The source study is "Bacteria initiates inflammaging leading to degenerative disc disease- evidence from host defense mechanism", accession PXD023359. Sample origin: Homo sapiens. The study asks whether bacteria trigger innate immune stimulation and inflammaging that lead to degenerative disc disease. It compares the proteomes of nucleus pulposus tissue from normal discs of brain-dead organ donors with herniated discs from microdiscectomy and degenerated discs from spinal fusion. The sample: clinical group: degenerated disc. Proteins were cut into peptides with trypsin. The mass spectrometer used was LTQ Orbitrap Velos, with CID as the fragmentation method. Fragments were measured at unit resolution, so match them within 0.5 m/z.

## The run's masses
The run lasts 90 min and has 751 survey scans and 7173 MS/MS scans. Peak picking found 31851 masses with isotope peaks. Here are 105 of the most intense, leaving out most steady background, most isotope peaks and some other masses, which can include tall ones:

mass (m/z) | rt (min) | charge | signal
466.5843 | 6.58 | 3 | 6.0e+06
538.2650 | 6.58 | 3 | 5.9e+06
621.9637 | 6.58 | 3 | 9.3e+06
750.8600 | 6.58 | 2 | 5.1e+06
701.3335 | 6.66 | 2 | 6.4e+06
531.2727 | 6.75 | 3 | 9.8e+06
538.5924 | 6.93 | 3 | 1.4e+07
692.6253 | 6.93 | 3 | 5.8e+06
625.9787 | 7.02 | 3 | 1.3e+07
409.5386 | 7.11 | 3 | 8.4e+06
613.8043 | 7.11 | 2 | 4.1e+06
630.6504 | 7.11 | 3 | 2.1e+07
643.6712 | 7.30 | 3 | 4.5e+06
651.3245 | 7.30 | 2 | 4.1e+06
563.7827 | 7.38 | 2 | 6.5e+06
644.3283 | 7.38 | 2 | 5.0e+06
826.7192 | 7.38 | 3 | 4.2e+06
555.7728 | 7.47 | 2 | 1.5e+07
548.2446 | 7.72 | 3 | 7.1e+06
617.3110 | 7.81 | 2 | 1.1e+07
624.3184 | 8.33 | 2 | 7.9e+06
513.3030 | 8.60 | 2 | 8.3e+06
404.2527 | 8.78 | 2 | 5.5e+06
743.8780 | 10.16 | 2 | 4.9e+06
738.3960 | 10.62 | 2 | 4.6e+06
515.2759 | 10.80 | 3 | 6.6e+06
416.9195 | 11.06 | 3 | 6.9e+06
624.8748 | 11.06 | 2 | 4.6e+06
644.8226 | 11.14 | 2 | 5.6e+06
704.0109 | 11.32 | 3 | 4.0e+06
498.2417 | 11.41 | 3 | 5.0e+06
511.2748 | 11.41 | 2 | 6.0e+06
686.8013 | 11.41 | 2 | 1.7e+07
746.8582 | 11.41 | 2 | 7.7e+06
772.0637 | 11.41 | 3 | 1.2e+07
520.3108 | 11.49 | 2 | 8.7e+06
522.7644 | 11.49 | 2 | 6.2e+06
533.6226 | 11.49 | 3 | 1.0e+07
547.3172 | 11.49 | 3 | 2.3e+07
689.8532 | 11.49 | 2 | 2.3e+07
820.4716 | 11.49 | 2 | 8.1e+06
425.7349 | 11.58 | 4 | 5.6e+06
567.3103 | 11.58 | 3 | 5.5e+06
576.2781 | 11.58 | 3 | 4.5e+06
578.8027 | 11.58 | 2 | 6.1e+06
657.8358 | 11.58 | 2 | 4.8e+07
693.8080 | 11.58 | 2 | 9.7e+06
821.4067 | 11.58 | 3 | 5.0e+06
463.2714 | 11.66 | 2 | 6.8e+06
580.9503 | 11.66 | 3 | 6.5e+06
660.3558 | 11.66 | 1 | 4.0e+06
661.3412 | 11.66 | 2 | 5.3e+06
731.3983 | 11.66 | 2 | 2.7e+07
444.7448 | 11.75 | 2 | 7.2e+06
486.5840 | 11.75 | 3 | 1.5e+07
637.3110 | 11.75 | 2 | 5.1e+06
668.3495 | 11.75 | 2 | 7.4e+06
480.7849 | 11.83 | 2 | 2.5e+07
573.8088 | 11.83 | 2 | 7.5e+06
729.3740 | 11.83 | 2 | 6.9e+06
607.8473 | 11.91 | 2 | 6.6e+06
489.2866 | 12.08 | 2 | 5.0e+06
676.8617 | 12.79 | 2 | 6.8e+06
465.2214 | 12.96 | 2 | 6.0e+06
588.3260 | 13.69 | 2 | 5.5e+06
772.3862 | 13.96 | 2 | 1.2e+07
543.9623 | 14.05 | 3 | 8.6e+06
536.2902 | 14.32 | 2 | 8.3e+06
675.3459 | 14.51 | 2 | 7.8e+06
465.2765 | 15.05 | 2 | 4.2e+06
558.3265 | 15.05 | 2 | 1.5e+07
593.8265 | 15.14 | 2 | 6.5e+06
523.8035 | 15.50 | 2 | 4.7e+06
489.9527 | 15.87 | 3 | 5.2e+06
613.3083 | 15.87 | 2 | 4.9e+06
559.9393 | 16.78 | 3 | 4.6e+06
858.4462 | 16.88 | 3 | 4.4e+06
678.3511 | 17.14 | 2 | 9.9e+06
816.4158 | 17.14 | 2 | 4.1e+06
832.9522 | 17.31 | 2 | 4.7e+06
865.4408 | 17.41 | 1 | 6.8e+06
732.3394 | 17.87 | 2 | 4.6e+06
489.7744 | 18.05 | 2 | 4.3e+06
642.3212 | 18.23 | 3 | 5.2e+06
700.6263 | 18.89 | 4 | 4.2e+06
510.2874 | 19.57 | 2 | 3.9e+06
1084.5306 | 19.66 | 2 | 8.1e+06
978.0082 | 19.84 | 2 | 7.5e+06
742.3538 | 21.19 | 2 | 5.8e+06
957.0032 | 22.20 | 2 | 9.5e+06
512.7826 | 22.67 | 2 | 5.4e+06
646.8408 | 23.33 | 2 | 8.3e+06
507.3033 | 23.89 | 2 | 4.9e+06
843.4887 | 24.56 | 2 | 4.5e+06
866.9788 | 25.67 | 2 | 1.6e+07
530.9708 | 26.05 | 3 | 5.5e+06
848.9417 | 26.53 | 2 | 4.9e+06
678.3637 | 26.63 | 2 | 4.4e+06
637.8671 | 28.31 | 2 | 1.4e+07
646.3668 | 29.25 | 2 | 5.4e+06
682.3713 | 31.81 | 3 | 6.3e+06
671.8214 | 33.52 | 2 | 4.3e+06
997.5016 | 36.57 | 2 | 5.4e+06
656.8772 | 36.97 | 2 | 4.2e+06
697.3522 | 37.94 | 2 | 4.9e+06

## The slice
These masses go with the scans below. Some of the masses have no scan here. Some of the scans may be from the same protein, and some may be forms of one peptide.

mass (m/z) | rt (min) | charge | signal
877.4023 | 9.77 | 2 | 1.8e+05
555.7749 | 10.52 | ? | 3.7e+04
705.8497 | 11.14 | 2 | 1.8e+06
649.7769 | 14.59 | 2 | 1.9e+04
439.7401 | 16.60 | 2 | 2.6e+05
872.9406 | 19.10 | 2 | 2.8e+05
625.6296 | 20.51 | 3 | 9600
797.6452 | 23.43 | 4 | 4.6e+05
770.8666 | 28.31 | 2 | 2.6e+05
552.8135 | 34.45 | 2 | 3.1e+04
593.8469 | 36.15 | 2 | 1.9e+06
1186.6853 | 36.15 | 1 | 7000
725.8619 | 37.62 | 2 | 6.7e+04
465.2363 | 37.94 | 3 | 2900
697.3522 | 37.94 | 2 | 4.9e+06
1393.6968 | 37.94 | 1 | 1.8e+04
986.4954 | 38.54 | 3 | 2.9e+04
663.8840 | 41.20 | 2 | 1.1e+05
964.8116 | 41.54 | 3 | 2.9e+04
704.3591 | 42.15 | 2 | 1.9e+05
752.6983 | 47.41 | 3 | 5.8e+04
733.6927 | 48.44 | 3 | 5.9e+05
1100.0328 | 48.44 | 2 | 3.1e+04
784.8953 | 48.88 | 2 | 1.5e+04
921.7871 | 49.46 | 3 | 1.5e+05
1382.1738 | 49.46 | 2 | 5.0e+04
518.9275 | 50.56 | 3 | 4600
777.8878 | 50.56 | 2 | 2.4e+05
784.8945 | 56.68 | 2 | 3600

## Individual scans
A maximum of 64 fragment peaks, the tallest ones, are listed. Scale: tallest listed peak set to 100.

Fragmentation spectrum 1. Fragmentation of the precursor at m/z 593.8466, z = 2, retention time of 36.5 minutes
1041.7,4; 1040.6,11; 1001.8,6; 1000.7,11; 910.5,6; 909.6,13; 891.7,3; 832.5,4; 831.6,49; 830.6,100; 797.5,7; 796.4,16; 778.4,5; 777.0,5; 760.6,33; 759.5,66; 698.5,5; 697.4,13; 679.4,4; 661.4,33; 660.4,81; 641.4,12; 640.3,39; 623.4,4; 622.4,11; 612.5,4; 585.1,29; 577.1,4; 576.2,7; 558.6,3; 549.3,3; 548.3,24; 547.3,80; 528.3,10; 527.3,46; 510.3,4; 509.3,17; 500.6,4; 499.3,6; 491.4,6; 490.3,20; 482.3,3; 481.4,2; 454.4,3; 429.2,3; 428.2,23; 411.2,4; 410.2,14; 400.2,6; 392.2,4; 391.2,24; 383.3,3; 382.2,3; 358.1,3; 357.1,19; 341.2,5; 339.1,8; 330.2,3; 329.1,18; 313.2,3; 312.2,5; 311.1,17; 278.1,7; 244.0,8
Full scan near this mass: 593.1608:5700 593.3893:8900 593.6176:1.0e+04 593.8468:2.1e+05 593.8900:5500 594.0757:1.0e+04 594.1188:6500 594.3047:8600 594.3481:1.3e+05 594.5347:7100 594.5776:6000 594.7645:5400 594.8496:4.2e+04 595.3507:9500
Interpretation: ADGLAVIGVLMK
Conf.: 0.99
Explained peaks: y2 (278.1), y3 (391.2), y4 (490.3), y5 (547.3), y6 (660.4), y7 (759.5), y8 (830.6), y10 (1000.7), b3 (244.0), b4 (357.1), b5 (428.2), b6 (527.3), b7 (640.3), b8 (697.4), b9 (796.4), b10 (909.6), b11 (1040.6), b4-H2O (339.1), b5-H2O (410.2), b6-H2O (509.3), b7-H2O (622.4), b8-H2O (679.4), b9-H2O (778.4), a4 (329.1), a5 (400.2), a6 (499.3), prec-H2O^2+ (585.1), b4 iso1 (358.1), y3 iso1 (392.2), b5-H2O iso1 (411.2), b5 iso1 (429.2), y4 iso1 (491.4), b6-H2O iso1 (510.3), b6 iso1 (528.3), y5 iso1 (548.3), b7-H2O iso1 (623.4), b7 iso1 (641.4), y6 iso1 (661.4), b8 iso1 (698.5), y7 iso1 (760.6), b9 iso1 (797.5), y8 iso1 (831.6), b10 iso1 (910.5), y10 iso1 (1001.8), b11 iso1 (1041.7)

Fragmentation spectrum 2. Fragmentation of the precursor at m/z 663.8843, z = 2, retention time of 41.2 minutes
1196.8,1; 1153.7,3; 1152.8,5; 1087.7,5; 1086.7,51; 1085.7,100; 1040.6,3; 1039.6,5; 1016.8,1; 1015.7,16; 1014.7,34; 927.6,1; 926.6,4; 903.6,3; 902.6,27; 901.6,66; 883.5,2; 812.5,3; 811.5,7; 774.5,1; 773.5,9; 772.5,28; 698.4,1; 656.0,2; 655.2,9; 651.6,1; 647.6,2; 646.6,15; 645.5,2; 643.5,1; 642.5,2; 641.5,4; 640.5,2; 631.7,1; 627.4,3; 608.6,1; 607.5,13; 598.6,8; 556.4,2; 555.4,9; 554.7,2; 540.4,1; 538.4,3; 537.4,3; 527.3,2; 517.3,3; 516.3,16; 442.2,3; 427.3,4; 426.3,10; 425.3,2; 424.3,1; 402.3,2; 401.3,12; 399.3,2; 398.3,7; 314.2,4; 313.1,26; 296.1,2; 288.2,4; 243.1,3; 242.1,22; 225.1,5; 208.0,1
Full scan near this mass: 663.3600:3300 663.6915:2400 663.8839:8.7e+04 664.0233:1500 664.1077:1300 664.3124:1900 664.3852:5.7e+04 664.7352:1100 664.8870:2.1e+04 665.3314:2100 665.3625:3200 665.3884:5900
Interpretation: IQAIELE[Methyl]DLLR
Conf.: 0.85
Explained peaks: y2 (288.2), y3 (401.3), y4 (516.3), y6 (772.5), y7 (901.6), y8 (1014.7), y9 (1085.7), y10^2+ (607.5), b2 (242.1), b3 (313.1), b4 (426.3), b5 (555.4), b7 (811.5), b8 (926.6), b9 (1039.6), b10 (1152.8), y5-H2O (641.5), y7-H2O (883.5), b2-NH3 (225.1), b5-H2O (537.4), a4 (398.3), prec-H2O^2+ (655.2), y3 iso1 (402.3), b4 iso1 (427.3), y4 iso1 (517.3), b5 iso1 (556.4), y6 iso1 (773.5), b7 iso1 (812.5), y7 iso1 (902.6), b8 iso1 (927.6), y8 iso1 (1015.7), b9 iso1 (1040.6), y9 iso1 (1086.7), b10 iso1 (1153.7)

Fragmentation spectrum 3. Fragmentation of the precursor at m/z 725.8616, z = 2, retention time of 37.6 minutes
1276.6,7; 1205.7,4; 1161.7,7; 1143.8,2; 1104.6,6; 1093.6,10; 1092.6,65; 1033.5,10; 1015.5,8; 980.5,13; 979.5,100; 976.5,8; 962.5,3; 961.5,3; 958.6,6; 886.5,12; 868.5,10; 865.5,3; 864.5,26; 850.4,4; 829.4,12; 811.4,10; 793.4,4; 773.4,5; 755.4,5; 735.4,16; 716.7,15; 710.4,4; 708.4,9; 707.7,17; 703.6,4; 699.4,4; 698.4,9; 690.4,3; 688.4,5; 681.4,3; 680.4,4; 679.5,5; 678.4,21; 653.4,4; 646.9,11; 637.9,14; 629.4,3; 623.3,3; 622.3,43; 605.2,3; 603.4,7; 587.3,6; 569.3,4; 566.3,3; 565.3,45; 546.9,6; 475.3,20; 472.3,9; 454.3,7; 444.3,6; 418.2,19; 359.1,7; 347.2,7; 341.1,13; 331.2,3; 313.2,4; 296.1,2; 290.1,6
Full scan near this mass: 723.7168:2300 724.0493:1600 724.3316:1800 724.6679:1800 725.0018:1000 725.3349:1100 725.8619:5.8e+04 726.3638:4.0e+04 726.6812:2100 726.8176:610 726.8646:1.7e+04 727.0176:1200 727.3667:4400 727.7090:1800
Interpretation: ASSIIDELFQD[Carbamidomethyl]R
Conf.: 0.65
Not ruled out: ASSIIDE[Carbamidomethyl]LFQDR (prob. 0.10)
Explained peaks, assuming the first: y2 (347.2), y3 (475.3), y4 (622.3), y5 (735.4), y6 (864.5), y7 (979.5), y8 (1092.6), y8^2+ (546.9), y9 (1205.7), y9^2+ (603.4), y10^2+ (646.9), y11^2+ (690.4), b4 (359.1), b5 (472.3), b6 (587.3), b8 (829.4), b9 (976.5), b10 (1104.6), b11 (1276.6), y7-H2O (961.5), y10-H2O^2+ (637.9), b5-H2O (454.3), b6-H2O (569.3), b7-H2O (698.4), b8-H2O (811.4), b9-H2O (958.6), a4 (331.2), a5 (444.3), a7 (688.4), prec-H2O^2+ (716.7), y4 iso1 (623.3), b7-H2O iso1 (699.4), y6 iso1 (865.5), y7 iso1 (980.5), y8 iso1 (1093.6)

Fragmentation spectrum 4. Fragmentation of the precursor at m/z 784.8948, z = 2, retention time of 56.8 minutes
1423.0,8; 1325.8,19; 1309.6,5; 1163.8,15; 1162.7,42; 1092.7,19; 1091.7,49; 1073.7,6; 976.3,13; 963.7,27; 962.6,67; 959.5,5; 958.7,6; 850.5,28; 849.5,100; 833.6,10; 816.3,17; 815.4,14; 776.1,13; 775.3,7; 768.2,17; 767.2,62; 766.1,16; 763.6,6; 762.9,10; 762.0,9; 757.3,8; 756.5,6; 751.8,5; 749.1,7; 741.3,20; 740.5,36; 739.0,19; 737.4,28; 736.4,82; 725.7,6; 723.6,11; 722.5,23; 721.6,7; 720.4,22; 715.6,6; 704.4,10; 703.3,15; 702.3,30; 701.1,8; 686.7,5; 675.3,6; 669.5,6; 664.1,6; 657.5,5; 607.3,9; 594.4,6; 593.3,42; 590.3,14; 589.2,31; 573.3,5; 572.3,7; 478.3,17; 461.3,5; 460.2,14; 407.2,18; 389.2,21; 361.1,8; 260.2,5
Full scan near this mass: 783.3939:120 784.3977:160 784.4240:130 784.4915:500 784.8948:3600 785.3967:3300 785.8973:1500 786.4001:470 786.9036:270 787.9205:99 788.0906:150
Interpretation: no confident match

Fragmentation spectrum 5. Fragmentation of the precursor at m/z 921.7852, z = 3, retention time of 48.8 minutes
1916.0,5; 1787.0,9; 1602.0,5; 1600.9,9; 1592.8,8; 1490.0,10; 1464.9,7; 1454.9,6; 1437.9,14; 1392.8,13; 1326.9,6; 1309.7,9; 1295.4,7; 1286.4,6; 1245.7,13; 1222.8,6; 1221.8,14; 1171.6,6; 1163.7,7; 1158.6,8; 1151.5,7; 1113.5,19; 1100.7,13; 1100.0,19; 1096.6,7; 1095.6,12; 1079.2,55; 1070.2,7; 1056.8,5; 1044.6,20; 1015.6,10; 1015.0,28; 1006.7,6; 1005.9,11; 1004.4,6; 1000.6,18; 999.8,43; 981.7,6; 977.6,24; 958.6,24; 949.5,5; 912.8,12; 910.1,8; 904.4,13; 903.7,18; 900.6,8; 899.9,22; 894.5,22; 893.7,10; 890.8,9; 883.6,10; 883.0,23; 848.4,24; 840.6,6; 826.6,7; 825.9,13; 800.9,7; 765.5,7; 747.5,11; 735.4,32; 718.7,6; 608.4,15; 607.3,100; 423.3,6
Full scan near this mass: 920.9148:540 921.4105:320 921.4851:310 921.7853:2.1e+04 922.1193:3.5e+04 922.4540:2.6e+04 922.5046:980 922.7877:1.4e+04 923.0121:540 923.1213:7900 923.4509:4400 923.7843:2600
Interpretation: ASYSGVSLFSNPVQYWEIQPSTFR
Conf.: 0.99
Explained peaks: y3 (423.3), y5 (607.3), y6 (735.4), y7 (848.4), y8 (977.6), y9 (1163.7), y10 (1326.9), y11 (1454.9), y13^2+ (825.9), y14^2+ (883.0), y16^2+ (999.8), y17^2+ (1056.8), y18^2+ (1100.0), b8 (765.5), b11 (1113.5), b13 (1309.7), b14 (1437.9), b15 (1600.9), b15^2+ (800.9), b16 (1787.0), b16^2+ (893.7), b17 (1916.0), b17^2+ (958.6), b18^2+ (1015.0), b19^2+ (1079.2), b23^2+ (1295.4), b8-H2O (747.5), b10-H2O (981.7), b11-H2O (1095.6), b17-H2O^2+ (949.5), b19-H2O^2+ (1070.2), y21^2+ or b22^2+ (1221.8), y5 iso1 (608.4), b11-H2O iso1 (1096.6), b15 iso1 (1602.0)

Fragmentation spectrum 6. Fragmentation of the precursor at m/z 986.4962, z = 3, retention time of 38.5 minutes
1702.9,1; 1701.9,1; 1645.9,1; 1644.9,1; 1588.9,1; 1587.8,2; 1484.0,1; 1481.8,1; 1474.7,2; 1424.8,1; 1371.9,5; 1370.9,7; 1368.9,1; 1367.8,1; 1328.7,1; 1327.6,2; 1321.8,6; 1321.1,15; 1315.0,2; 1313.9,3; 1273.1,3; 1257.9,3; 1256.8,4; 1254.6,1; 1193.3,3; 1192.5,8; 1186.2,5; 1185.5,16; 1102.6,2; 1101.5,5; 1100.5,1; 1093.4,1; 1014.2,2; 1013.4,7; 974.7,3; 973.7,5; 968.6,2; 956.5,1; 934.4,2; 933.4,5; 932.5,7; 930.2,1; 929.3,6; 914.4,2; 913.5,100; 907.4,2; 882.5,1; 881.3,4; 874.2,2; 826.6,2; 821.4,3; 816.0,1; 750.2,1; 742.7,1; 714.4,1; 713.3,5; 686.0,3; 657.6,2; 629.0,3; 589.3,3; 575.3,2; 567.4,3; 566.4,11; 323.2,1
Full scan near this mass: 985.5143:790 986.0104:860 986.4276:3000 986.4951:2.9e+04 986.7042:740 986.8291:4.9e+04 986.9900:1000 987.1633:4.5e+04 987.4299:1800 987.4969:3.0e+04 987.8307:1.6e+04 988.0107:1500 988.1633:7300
Interpretation: YGPPC[Propionamide]PSC[Carbamidomethyl]PAPEFLGGPSVFLFPPKPK
Conf.: 0.70
Explained peaks: y5 (566.4), y7 (826.6), y8 (973.7), y11 (1256.8), y11^2+ (629.0), y12 (1313.9), y12^2+ (657.6), y13 (1370.9), y13^2+ (686.0), y17^2+ (929.3), y22^2+ (1185.5), y24^2+ (1321.1), y25^3+ (913.5), b5 (589.3), b8 (933.4), b10 (1101.5), b12 (1327.6), b13 (1474.7), b14 (1587.8), y5 iso1 (567.4), y8 iso1 (974.7), b10 iso1 (1102.6), y11 iso1 (1257.9), y12 iso1 (1315.0), b12 iso1 (1328.7), y13 iso1 (1371.9), b14 iso1 (1588.9)

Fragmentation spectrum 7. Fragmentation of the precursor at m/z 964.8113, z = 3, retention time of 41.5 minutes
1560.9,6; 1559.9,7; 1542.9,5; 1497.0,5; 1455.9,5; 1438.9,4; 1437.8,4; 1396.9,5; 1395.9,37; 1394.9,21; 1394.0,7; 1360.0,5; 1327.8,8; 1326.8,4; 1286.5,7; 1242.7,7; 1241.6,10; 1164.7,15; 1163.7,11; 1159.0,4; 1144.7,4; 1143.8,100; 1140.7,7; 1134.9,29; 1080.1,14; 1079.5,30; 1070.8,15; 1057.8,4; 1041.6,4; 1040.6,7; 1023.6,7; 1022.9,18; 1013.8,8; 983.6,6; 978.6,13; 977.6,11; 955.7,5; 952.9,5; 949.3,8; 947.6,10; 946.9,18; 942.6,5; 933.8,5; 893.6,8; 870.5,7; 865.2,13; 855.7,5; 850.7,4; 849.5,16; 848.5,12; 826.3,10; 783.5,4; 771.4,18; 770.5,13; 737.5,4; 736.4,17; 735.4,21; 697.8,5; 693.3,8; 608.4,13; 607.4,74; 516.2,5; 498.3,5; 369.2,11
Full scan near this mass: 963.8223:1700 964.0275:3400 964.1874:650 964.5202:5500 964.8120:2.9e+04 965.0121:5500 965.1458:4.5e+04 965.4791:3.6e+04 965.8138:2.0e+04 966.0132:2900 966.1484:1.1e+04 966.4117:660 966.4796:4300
Against scan 5, the neutral mass is about 129.08 Da heavier. Shared peaks include that scan's y5 and y13^2+. Shifted by that mass, divided by the ion's charge: scan 5's b15^2+ to 865.2 (b16^2+ here), b17^2+ to 1022.9 (b18^2+ here), b18^2+ to 1079.5 (b19^2+ here), b19^2+ to 1143.8 (b20^2+ here).
Interpretation: KASYSGVSLFSNPVQYWEIQ[Deamidated]PSTFR
Conf.: 0.70
Not ruled out: KASYSGVSLFSNPVQ[Deamidated]YWEIQPSTFR (prob. 0.15)
Explained peaks, assuming the first: y5 (607.4), y6 (736.4), y7 (849.5), y8 (978.6), y9 (1164.7), y10 (1327.8), y13^2+ (826.3), b7 (693.3), b9 (893.6), b10 (1040.6), b12 (1241.6), b14 (1437.8), b15^2+ (783.5), b16^2+ (865.2), b18^2+ (1022.9), b19^2+ (1079.5), b20^2+ (1143.8), b23^2+ (1286.5), b10-NH3 (1023.6), b18-H2O^2+ (1013.8), y5 iso1 (608.4), y6 iso1 (737.5), y7 iso1 (850.7), b10 iso1 (1041.6), b12 iso1 (1242.7), b14 iso1 (1438.9)

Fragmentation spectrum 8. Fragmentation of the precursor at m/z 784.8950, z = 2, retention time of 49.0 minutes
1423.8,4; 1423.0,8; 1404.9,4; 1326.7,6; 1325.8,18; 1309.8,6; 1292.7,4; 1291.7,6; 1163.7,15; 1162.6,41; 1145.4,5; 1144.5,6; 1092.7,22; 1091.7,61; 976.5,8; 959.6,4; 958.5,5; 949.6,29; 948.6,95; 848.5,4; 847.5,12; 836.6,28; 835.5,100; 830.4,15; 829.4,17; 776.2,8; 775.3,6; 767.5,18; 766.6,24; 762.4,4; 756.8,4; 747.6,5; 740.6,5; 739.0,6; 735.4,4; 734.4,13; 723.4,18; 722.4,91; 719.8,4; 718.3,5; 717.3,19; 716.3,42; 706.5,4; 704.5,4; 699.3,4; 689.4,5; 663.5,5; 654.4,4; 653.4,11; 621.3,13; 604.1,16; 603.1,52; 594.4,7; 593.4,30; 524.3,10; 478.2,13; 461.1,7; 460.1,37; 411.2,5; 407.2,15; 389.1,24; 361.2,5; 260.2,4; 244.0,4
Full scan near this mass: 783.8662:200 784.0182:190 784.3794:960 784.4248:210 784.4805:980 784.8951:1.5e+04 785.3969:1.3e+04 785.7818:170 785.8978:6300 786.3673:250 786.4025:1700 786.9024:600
Interpretation: ENYAE[Methyl]LLEDAFLK
Conf.: 0.90
Explained peaks: y2 (260.2), y5 (593.4), y6 (722.4), y7 (835.5), y8 (948.6), y9 (1091.7), y10 (1162.6), y11 (1325.8), y11^2+ (663.5), b2 (244.0), b5 (621.3), b6 (734.4), b7 (847.5), b8 (976.5), b11 (1309.8), y6-H2O (704.5), b3-H2O (389.1), b4-H2O (460.1), b6-H2O (716.3), b7-H2O (829.4), b8-H2O (958.5), b10-H2O (1144.5), b11-H2O (1291.7), b3 or y3 (407.2), b4 or y4 (478.2), prec-H2O^2+ (776.2), y5 iso1 (594.4), y6 iso1 (723.4), b6 iso1 (735.4), y7 iso1 (836.6), b7 iso1 (848.5), y8 iso1 (949.6), y9 iso1 (1092.7), y10 iso1 (1163.7), y11 iso1 (1326.7)

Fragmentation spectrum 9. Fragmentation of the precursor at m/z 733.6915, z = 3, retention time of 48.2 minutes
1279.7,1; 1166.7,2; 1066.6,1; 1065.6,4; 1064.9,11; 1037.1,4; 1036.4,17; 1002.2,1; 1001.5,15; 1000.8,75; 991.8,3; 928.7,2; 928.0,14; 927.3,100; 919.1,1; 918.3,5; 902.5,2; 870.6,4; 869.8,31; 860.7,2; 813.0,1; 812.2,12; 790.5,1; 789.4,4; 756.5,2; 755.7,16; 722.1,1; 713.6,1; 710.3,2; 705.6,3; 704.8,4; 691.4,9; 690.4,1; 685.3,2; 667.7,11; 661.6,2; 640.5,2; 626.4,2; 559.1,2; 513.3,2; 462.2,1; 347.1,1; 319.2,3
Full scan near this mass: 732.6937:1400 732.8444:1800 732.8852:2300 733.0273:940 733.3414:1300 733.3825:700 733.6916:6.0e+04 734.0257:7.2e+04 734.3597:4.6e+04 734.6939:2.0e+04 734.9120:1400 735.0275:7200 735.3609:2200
Interpretation: AGAFDDLTELTYLYLDHNK
Conf.: 0.99
Explained peaks: y6 (789.4), y7 (902.5), y8 (1065.6), y9 (1166.7), y11^2+ (704.8), y12^2+ (755.7), y13^2+ (812.2), y14^2+ (869.8), y15^2+ (927.3), y16^2+ (1000.8), y16^3+ (667.7), y17^2+ (1036.4), y17^3+ (691.4), y18^2+ (1064.9), y18^3+ (710.3), a4 (319.2), y6 iso1 (790.5), y8 iso1 (1066.6)

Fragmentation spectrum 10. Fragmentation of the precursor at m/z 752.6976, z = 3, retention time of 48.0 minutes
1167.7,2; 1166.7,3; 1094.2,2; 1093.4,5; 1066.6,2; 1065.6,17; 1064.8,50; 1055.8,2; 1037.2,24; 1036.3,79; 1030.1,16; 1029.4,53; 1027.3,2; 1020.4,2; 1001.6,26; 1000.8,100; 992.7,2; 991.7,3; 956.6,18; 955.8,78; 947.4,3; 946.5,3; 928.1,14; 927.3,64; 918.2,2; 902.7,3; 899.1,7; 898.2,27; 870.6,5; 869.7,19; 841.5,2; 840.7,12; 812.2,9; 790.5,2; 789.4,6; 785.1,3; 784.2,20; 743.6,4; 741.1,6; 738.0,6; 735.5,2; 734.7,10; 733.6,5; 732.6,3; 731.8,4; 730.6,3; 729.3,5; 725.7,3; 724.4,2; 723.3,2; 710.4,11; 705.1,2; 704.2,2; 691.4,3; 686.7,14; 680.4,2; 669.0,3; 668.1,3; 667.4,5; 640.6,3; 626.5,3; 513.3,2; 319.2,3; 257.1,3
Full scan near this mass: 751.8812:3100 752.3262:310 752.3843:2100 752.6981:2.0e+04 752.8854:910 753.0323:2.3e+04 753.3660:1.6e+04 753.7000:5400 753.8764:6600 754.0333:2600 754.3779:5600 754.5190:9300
Interpretation: [Carbamidomethyl]-AGAFDDLTELTYLYLDHNK
Conf.: 0.45
Not ruled out: AGAFD[Carbamidomethyl]DLTELTYLYLDHNK (prob. 0.10); AGAFDD[Carbamidomethyl]LTELTYLYLDHNK (prob. 0.10); AGAFDDLTE[Carbamidomethyl]LTYLYLDHNK (prob. 0.05)
Explained peaks, assuming the first: y4 (513.3), y5 (626.5), y6 (789.4), y9 (1166.7), y10^2+ (640.6), y11^2+ (705.1), y13^2+ (812.2), y14^2+ (869.7), y15^2+ (927.3), y16^2+ (1000.8), y17^2+ (1036.3), y18^2+ (1064.8), y18^3+ (710.4), b13^2+ (734.7), b7-H2O (729.3), y6 iso1 (790.5), y9 iso1 (1167.7)

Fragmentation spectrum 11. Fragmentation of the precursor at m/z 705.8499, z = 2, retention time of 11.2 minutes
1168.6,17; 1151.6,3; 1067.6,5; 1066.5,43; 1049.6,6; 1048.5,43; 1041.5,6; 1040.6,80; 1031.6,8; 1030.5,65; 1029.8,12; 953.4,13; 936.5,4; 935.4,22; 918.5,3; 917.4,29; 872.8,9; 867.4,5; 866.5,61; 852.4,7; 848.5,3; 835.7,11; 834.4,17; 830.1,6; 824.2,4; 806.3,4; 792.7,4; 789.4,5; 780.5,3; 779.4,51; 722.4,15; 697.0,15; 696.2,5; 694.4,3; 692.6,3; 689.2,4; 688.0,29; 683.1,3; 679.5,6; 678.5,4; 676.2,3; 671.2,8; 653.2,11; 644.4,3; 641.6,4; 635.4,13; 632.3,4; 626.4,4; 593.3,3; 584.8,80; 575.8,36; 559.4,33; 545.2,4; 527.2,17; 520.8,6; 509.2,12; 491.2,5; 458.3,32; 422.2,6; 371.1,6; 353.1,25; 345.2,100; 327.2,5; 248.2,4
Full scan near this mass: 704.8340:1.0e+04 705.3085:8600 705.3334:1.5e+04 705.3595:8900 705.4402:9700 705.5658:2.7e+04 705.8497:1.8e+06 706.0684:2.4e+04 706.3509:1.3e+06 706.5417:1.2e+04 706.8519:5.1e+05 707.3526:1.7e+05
Interpretation: EIQC[Propionamide]SGYTLPTK
Conf.: 0.90
Explained peaks: y2 (248.2), y3 (345.2), y4 (458.3), y5 (559.4), y6 (722.4), y7 (779.4), y8 (866.5), y9 (1040.6), y9^2+ (520.8), y10 (1168.6), y10^2+ (584.8), b3 (371.1), b4 (545.2), b5 (632.3), b6 (689.2), b7 (852.4), b8 (953.4), b9 (1066.5), y3-H2O (327.2), y8-H2O (848.5), y10-NH3 (1151.6), y10-H2O^2+ (575.8), b3-H2O (353.1), b4-H2O (527.2), b7-H2O (834.4), b8-H2O (935.4), b9-H2O (1048.5), prec-H2O^2+ (697.0), y7 iso1 (780.5), y8 iso1 (867.4), y9 iso1 (1041.5), b9 iso1 (1067.6)

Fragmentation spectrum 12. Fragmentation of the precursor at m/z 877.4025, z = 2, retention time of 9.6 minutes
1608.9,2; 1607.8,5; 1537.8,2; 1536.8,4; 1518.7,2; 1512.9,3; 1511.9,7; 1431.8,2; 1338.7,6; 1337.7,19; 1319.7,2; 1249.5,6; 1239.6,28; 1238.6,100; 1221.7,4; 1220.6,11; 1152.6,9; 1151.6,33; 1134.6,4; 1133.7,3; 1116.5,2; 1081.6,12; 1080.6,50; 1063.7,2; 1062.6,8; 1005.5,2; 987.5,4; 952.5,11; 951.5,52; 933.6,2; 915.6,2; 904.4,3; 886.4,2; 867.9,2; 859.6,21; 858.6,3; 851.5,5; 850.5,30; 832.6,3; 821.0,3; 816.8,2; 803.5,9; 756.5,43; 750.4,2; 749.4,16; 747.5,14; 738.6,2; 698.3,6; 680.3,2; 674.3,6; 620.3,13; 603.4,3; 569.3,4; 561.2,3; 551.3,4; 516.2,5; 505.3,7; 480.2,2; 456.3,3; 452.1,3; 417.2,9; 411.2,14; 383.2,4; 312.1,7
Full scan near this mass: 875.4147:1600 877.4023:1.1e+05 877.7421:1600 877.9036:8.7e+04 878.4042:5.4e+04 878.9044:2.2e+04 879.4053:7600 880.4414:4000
Interpretation: unknown

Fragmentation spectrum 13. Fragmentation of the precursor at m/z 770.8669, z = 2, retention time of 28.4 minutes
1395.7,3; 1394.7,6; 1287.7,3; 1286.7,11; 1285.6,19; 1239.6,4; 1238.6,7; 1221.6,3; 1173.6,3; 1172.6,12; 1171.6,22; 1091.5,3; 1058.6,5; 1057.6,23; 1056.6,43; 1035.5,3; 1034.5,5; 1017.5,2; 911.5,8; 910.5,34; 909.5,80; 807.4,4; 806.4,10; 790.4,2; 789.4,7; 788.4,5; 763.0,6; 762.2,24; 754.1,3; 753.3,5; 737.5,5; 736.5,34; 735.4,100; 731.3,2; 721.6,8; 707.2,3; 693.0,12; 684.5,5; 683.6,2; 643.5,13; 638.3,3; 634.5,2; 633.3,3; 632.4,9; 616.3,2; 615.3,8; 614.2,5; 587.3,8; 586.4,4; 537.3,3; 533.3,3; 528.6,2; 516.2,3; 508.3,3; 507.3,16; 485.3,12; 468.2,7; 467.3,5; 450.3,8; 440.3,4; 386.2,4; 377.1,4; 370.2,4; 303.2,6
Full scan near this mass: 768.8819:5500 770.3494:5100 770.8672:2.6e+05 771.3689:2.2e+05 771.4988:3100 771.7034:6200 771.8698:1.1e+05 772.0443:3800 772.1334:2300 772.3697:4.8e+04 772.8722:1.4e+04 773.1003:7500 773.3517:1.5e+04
Interpretation: VGVNDFC[Propionamide]PMGFGVK
Conf.: 0.75
Explained peaks: y3 (303.2), y4 (450.3), y5 (507.3), y6 (638.3), y7 (735.4), y8 (909.5), y9 (1056.6), y10 (1171.6), y10^2+ (586.4), y11 (1285.6), y11^2+ (643.5), y12^2+ (693.0), y13^2+ (721.6), b4 (370.2), b5 (485.3), b6 (632.4), b7 (806.4), b9 (1034.5), b10 (1091.5), b11 (1238.6), b13 (1394.7), b5-H2O (467.3), b5-NH3 (468.2), b6-NH3 (615.3), b7-H2O (788.4), b7-NH3 (789.4), b9-NH3 (1017.5), b11-NH3 (1221.6), prec-H2O^2+ (762.2), y5 iso1 (508.3), b6-NH3 iso1 (616.3), b6 iso1 (633.3), y7 iso1 (736.5), b7-NH3 iso1 (790.4), b7 iso1 (807.4), y8 iso1 (910.5), b9 iso1 (1035.5), y9 iso1 (1057.6), y10 iso1 (1172.6), b11 iso1 (1239.6), y11 iso1 (1286.7), b13 iso1 (1395.7)

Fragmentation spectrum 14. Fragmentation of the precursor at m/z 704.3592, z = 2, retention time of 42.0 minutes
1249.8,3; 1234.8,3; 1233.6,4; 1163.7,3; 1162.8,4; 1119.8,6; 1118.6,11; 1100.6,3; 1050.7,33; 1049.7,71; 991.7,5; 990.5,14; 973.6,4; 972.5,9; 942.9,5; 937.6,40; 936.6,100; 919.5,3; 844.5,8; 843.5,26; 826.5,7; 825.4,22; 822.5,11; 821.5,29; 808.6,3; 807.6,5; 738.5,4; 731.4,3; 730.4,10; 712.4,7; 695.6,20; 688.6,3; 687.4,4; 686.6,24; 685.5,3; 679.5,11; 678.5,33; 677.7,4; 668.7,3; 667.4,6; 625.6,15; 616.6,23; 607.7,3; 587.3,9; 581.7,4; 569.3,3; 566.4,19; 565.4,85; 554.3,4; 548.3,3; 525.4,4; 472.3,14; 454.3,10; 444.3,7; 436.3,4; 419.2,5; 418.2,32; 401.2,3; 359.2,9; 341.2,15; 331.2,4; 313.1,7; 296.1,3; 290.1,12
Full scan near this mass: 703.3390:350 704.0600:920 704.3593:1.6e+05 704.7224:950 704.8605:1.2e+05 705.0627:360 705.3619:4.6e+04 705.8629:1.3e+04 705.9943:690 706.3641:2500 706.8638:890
Interpretation: ASSIIDE[Methyl]LFQDR
Conf.: 0.90
Explained peaks: y2 (290.1), y3 (418.2), y4 (565.4), y5 (678.5), y6 (821.5), y7 (936.6), y8 (1049.7), y8^2+ (525.4), y9 (1162.8), y10 (1249.8), y10^2+ (625.6), b4 (359.2), b5 (472.3), b6 (587.3), b7 (730.4), b8 (843.5), b9 (990.5), b10 (1118.6), b11 (1233.6), y3-NH3 (401.2), y4-NH3 (548.3), y7-NH3 (919.5), y10-H2O^2+ (616.6), b4-H2O (341.2), b5-H2O (454.3), b6-H2O (569.3), b7-H2O (712.4), b8-H2O (825.4), b9-H2O (972.5), b10-H2O (1100.6), a4 (331.2), a5 (444.3), prec-H2O^2+ (695.6), y3 iso1 (419.2), y4 iso1 (566.4), y5 iso1 (679.5), b7 iso1 (731.4), y6 iso1 (822.5), b8-H2O iso1 (826.5), b8 iso1 (844.5), y7 iso1 (937.6), b9-H2O iso1 (973.6), b9 iso1 (991.7), y8 iso1 (1050.7), b10 iso1 (1119.8), y9 iso1 (1163.7), b11 iso1 (1234.8)

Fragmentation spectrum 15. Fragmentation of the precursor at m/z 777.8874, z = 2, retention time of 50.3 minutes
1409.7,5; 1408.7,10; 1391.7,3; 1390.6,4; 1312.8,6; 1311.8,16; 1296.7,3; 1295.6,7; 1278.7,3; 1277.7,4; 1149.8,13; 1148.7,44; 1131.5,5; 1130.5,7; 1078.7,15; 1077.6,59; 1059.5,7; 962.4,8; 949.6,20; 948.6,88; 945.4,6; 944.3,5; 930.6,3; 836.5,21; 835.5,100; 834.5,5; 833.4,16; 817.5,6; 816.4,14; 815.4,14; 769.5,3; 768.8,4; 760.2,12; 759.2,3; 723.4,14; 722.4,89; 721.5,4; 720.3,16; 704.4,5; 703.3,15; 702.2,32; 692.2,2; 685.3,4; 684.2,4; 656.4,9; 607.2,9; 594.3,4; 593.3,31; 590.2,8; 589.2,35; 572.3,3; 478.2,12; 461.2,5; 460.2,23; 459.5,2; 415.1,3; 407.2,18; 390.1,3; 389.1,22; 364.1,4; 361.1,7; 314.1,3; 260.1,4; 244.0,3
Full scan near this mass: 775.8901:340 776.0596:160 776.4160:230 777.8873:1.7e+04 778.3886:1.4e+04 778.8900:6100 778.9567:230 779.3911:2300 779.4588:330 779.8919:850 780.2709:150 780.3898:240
Relative to scan 8, this peptide measures about 14.02 Da lighter. The peaks in common include scan 8's b2, y2, y5, y6, y7 and y8. Moved by the same mass: that scan's b5 to 607.2, b6 to 720.3, b7 to 833.4, b8 to 962.4, b11 to 1295.6.
Interpretation: ENYAELLEDAFLK
Conf.: 0.99
Explained peaks: y2 (260.1), y5 (593.3), y6 (722.4), y7 (835.5), y8 (948.6), y9 (1077.6), y10 (1148.7), y11 (1311.8), y11^2+ (656.4), b2 (244.0), b3 (407.2), b5 (607.2), b6 (720.3), b7 (833.4), b8 (962.4), b11 (1295.6), b12 (1408.7), y8-H2O (930.6), b3-H2O (389.1), b4-H2O (460.2), b5-H2O (589.2), b7-H2O (815.4), b7-NH3 (816.4), b8-NH3 (945.4), b10-H2O (1130.5), b11-H2O (1277.7), b12-H2O (1390.6), b4 or y4 (478.2), y5 iso1 (594.3), y6 iso1 (723.4), b7 iso1 (834.5), y7 iso1 (836.5), y8 iso1 (949.6), y9 iso1 (1078.7), y10 iso1 (1149.8), b11 iso1 (1296.7), y11 iso1 (1312.8), b12 iso1 (1409.7)

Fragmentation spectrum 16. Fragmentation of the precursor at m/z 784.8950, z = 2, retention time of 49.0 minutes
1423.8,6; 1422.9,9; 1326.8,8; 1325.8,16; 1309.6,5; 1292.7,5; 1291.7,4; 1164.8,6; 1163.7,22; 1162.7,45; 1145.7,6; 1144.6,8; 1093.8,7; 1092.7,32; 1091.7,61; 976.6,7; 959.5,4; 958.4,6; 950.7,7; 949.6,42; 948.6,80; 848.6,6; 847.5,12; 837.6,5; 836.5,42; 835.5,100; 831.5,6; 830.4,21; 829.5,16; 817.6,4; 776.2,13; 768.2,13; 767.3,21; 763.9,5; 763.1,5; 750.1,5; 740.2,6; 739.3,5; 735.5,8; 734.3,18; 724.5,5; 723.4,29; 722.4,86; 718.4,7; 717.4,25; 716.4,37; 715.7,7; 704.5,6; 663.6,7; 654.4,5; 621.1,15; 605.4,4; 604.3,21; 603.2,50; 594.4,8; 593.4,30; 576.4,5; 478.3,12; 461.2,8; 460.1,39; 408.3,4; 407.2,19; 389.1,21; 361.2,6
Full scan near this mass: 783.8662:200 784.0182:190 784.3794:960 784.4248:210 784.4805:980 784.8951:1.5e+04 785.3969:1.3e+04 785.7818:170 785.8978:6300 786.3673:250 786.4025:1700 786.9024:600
The same precursor as scan 8 and at about the same time. The peaks in common include that scan's y5, y6, y7, y8, y9, y10, y11 and y11^2+.
Interpretation: ENYAE[Methyl]LLEDAFLK
Conf.: 0.90
Explained peaks: y5 (593.4), y6 (722.4), y7 (835.5), y8 (948.6), y9 (1091.7), y10 (1162.7), y11 (1325.8), y11^2+ (663.6), b3 (407.2), b5 (621.1), b6 (734.3), b7 (847.5), b8 (976.6), b11 (1309.6), b12 (1422.9), y5-NH3 (576.4), y6-H2O (704.5), y7-H2O (817.6), y11-H2O^2+ (654.4), b3-H2O (389.1), b6-H2O (716.4), b7-H2O (829.5), b7-NH3 (830.4), b8-H2O (958.4), b10-H2O (1144.6), b11-H2O (1291.7), b11-NH3 (1292.7), b4 or y4 (478.3), prec-H2O^2+ (776.2), b3 iso1 (408.3), y5 iso1 (594.4), y6 iso1 (723.4), b6 iso1 (735.5), b7-NH3 iso1 (831.5), y7 iso1 (836.5), b7 iso1 (848.6), y8 iso1 (949.6), y9 iso1 (1092.7), y10 iso1 (1163.7), y11 iso1 (1326.8), b12 iso1 (1423.8)

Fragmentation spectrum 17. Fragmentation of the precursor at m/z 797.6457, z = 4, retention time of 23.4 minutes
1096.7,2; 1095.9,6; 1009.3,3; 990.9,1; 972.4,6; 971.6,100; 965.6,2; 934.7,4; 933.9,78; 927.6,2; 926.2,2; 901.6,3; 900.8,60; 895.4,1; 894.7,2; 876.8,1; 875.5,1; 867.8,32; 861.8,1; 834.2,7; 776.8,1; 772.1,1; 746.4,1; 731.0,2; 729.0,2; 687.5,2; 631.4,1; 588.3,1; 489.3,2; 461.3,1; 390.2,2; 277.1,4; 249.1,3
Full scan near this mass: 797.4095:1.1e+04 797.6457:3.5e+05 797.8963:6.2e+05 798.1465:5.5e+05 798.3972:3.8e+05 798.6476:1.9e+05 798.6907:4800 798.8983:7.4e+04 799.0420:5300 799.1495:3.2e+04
Interpretation: YLIVVTDGHPLEGYKE[Methyl]PC[Carbamidomethyl]GGLEDAVNEAK
Conf.: 0.35
Not ruled out: YLIVVTDGHPLE[Methyl]GYKEPC[Carbamidomethyl]GGLEDAVNEAK (prob. 0.15); YLIVVTDGHPLEGYKEPC[Carbamidomethyl]GGLE[Methyl]DAVNEAK (prob. 0.15); YLIVVTDGHPLEGYK[Methyl]EPC[Carbamidomethyl]GGLEDAVNEAK (prob. 0.10)
Explained peaks, assuming the first: y24^3+ (867.8), y25^3+ (900.8), y26^3+ (933.9), b2 (277.1), b3 (390.2), a2 (249.1), y27^3+ or y9-NH3 (971.6)

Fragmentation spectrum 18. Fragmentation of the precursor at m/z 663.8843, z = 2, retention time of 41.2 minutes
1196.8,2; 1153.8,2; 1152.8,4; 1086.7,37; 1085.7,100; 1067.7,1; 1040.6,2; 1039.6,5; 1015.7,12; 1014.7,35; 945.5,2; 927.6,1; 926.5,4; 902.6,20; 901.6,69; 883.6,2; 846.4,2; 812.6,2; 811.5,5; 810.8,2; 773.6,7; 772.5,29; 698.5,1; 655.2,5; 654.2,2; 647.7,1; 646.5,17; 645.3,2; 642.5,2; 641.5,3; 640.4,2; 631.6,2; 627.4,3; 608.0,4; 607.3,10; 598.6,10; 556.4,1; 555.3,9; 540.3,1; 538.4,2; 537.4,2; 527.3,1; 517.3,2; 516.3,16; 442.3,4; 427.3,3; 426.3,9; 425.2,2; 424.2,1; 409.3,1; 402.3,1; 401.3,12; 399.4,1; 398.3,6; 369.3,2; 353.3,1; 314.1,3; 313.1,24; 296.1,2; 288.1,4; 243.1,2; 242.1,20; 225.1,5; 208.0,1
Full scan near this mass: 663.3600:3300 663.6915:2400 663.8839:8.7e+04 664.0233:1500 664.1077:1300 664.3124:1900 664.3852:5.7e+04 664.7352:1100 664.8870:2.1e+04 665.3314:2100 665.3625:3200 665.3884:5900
The same precursor as scan 2 and at about the same time. The peaks in common include scan 2's y2, y3, y4, y6, y7, y8, y9 and y10^2+.
Interpretation: IQAIELE[Methyl]DLLR
Conf.: 0.80
Explained peaks: y2 (288.1), y3 (401.3), y4 (516.3), y6 (772.5), y7 (901.6), y8 (1014.7), y9 (1085.7), y10^2+ (607.3), b2 (242.1), b3 (313.1), b4 (426.3), b5 (555.3), b7 (811.5), b8 (926.5), b9 (1039.6), b10 (1152.8), y5-H2O (641.5), y7-H2O (883.6), y10-H2O^2+ (598.6), b2-NH3 (225.1), b5-H2O (537.4), b5-NH3 (538.4), a4 (398.3), a6 (640.4), y3 iso1 (402.3), b4 iso1 (427.3), y4 iso1 (517.3), b5 iso1 (556.4), y6 iso1 (773.6), b7 iso1 (812.6), y7 iso1 (902.6), b8 iso1 (927.6), y8 iso1 (1015.7), b9 iso1 (1040.6), y9 iso1 (1086.7), b10 iso1 (1153.8)

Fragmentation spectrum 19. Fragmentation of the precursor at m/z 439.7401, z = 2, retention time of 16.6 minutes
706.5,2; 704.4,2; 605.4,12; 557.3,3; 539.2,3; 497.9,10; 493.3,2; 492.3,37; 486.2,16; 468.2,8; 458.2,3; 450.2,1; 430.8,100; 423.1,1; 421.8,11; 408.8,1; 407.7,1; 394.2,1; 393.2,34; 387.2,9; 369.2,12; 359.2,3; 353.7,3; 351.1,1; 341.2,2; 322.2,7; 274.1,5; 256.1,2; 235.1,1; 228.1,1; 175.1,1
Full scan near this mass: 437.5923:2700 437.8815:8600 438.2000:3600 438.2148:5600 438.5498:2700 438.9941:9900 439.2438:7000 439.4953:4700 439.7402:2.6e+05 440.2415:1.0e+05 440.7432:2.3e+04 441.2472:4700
Interpretation: EVKEAFR
Conf.: 0.55
Not ruled out: DIKEAFR (prob. 0.30)
Explained peaks, assuming the first: y2 (322.2), y3 (393.2), b4 (486.2), b5 (557.3), b6 (704.4), b4-H2O (468.2), b5-H2O (539.2), a4 (458.2), prec-H2O^2+ (430.8), y3 iso1 (394.2)

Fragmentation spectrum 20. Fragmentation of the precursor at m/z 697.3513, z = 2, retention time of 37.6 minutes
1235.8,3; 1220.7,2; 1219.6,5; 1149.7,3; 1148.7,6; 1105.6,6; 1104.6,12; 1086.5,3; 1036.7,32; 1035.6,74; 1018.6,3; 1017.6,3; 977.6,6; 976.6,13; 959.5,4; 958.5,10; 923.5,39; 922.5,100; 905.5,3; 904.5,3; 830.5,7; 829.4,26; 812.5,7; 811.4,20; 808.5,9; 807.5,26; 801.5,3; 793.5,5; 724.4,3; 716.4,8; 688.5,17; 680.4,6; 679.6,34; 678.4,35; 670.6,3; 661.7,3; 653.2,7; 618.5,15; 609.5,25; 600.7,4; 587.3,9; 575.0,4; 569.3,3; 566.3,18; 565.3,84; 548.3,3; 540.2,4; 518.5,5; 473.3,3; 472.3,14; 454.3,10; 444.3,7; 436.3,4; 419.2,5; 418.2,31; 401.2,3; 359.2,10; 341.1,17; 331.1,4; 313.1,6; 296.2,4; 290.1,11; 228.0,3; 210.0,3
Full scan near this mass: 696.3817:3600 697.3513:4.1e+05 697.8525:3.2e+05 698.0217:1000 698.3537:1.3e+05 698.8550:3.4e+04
Against scan 14, this peptide measures about 14.02 Da lighter. The peaks in common include scan 14's b4, b5, b6, y2, y3, y4 and y5. Moved by the same mass: that scan's b7 to 716.4, b8 to 829.4, b9 to 976.6, b10 to 1104.6, b11 to 1219.6.
Interpretation: ASSIIDELFQDR
Conf.: 0.99
Explained peaks: y2 (290.1), y3 (418.2), y4 (565.3), y5 (678.4), y6 (807.5), y7 (922.5), y8 (1035.6), y8^2+ (518.5), y9 (1148.7), y9^2+ (575.0), y10 (1235.8), y10^2+ (618.5), b4 (359.2), b5 (472.3), b6 (587.3), b7 (716.4), b8 (829.4), b9 (976.6), b10 (1104.6), b11 (1219.6), y3-NH3 (401.2), y4-NH3 (548.3), y7-H2O (904.5), y7-NH3 (905.5), y8-H2O (1017.6), y8-NH3 (1018.6), y10-H2O^2+ (609.5), b4-H2O (341.1), b5-H2O (454.3), b6-H2O (569.3), b8-H2O (811.4), b9-H2O (958.5), b10-H2O (1086.5), a5 (444.3), a8 (801.5), prec-H2O^2+ (688.5), y3 iso1 (419.2), b5 iso1 (473.3), y4 iso1 (566.3), y6 iso1 (808.5), b8-H2O iso1 (812.5), b8 iso1 (830.5), y7 iso1 (923.5), b9-H2O iso1 (959.5), b9 iso1 (977.6), y8 iso1 (1036.7), b10 iso1 (1105.6), y9 iso1 (1149.7), b11 iso1 (1220.7)

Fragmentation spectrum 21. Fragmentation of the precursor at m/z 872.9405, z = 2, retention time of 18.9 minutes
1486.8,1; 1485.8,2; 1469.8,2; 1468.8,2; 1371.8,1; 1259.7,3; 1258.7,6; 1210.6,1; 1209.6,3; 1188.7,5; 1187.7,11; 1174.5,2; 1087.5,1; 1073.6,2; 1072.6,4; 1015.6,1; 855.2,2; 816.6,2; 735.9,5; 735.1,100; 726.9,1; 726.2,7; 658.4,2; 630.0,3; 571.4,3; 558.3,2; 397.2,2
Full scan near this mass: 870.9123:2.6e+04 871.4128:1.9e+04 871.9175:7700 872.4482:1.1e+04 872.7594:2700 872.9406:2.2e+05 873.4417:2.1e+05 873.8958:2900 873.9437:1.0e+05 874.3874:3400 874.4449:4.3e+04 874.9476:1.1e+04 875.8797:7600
Interpretation: LYPIAN[Deamidated]GNN[Deamidated]QSPVDIK
Conf.: 0.35
Not ruled out: LYPIAN[Deamidated]GN[Deamidated]NQSPVDIK (prob. 0.35); LYPIAN[Deamidated]GNNQ[Deamidated]SPVDIK (prob. 0.25)
Explained peaks, assuming the first: y5 (571.4), y6 (658.4), y10 (1072.6), y11 (1187.7), y12 (1258.7), y12^2+ (630.0), y14^2+ (735.1), b5 (558.3), b10 (1087.5), b11 (1174.5), b14 (1485.8), y14-H2O^2+ (726.2), y10 iso1 (1073.6), y11 iso1 (1188.7), y12 iso1 (1259.7), b14 iso1 (1486.8)

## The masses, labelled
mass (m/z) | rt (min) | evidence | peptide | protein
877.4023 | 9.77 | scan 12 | unknown | -
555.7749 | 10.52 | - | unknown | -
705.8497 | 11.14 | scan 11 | EIQC[Propionamide]SGYTLPTK | CILP
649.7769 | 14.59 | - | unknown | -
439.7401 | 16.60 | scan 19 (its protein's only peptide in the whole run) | EVKEAFR (uncertain) | OR6P1, if the peptide is right (rests on one peptide)
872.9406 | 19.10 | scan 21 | LYPIAN[Deamidated]GNN[Deamidated]QSPVDIK (site uncertain) | CA1
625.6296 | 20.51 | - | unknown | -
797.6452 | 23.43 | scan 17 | YLIVVTDGHPLEGYKE[Methyl]PC[Carbamidomethyl]GGLEDAVNEAK (only a guess) | COL6A1, if the peptide is right
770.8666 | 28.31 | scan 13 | VGVNDFC[Propionamide]PMGFGVK (uncertain) | BGN, if the peptide is right
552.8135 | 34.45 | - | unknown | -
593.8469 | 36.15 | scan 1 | ADGLAVIGVLMK | CA1
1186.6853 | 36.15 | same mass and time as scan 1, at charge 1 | ADGLAVIGVLMK | CA1
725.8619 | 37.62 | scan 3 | ASSIIDELFQD[Carbamidomethyl]R (uncertain) | CLU, if the peptide is right
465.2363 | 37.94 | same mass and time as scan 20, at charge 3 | ASSIIDELFQDR | CLU
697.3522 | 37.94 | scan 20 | ASSIIDELFQDR | CLU
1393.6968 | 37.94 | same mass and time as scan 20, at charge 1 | ASSIIDELFQDR | CLU
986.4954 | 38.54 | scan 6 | YGPPC[Propionamide]PSC[Carbamidomethyl]PAPEFLGGPSVFLFPPKPK (uncertain) | IGHG4, if the peptide is right
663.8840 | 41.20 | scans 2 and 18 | IQAIELE[Methyl]DLLR | BGN
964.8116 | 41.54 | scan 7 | KASYSGVSLFSNPVQYWEIQ[Deamidated]PSTFR (site uncertain) | DCN
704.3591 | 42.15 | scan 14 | ASSIIDE[Methyl]LFQDR | CLU
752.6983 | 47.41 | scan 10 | [Carbamidomethyl]-AGAFDDLTELTYLYLDHNK (only a guess) | CHAD, if the peptide is right
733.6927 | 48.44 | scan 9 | AGAFDDLTELTYLYLDHNK | CHAD
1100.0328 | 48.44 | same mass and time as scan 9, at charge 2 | AGAFDDLTELTYLYLDHNK | CHAD
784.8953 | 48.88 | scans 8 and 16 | ENYAE[Methyl]LLEDAFLK | COL6A1
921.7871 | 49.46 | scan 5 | ASYSGVSLFSNPVQYWEIQPSTFR | DCN
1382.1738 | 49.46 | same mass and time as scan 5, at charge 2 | ASYSGVSLFSNPVQYWEIQPSTFR | DCN
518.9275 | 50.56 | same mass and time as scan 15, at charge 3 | ENYAELLEDAFLK | COL6A1
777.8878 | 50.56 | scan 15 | ENYAELLEDAFLK | COL6A1
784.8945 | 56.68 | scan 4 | unknown | -

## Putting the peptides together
- Scans 1 and 21: 2 peptides of Carbonic anhydrase 1 (CA1, P00915). These scans cover residues 20-35 and 139-150 of its 261 residues.
- Scans 5 and 7: 2 peptides of Decorin (DCN, P07585). These scans cover residues 321-345 of its 359 residues.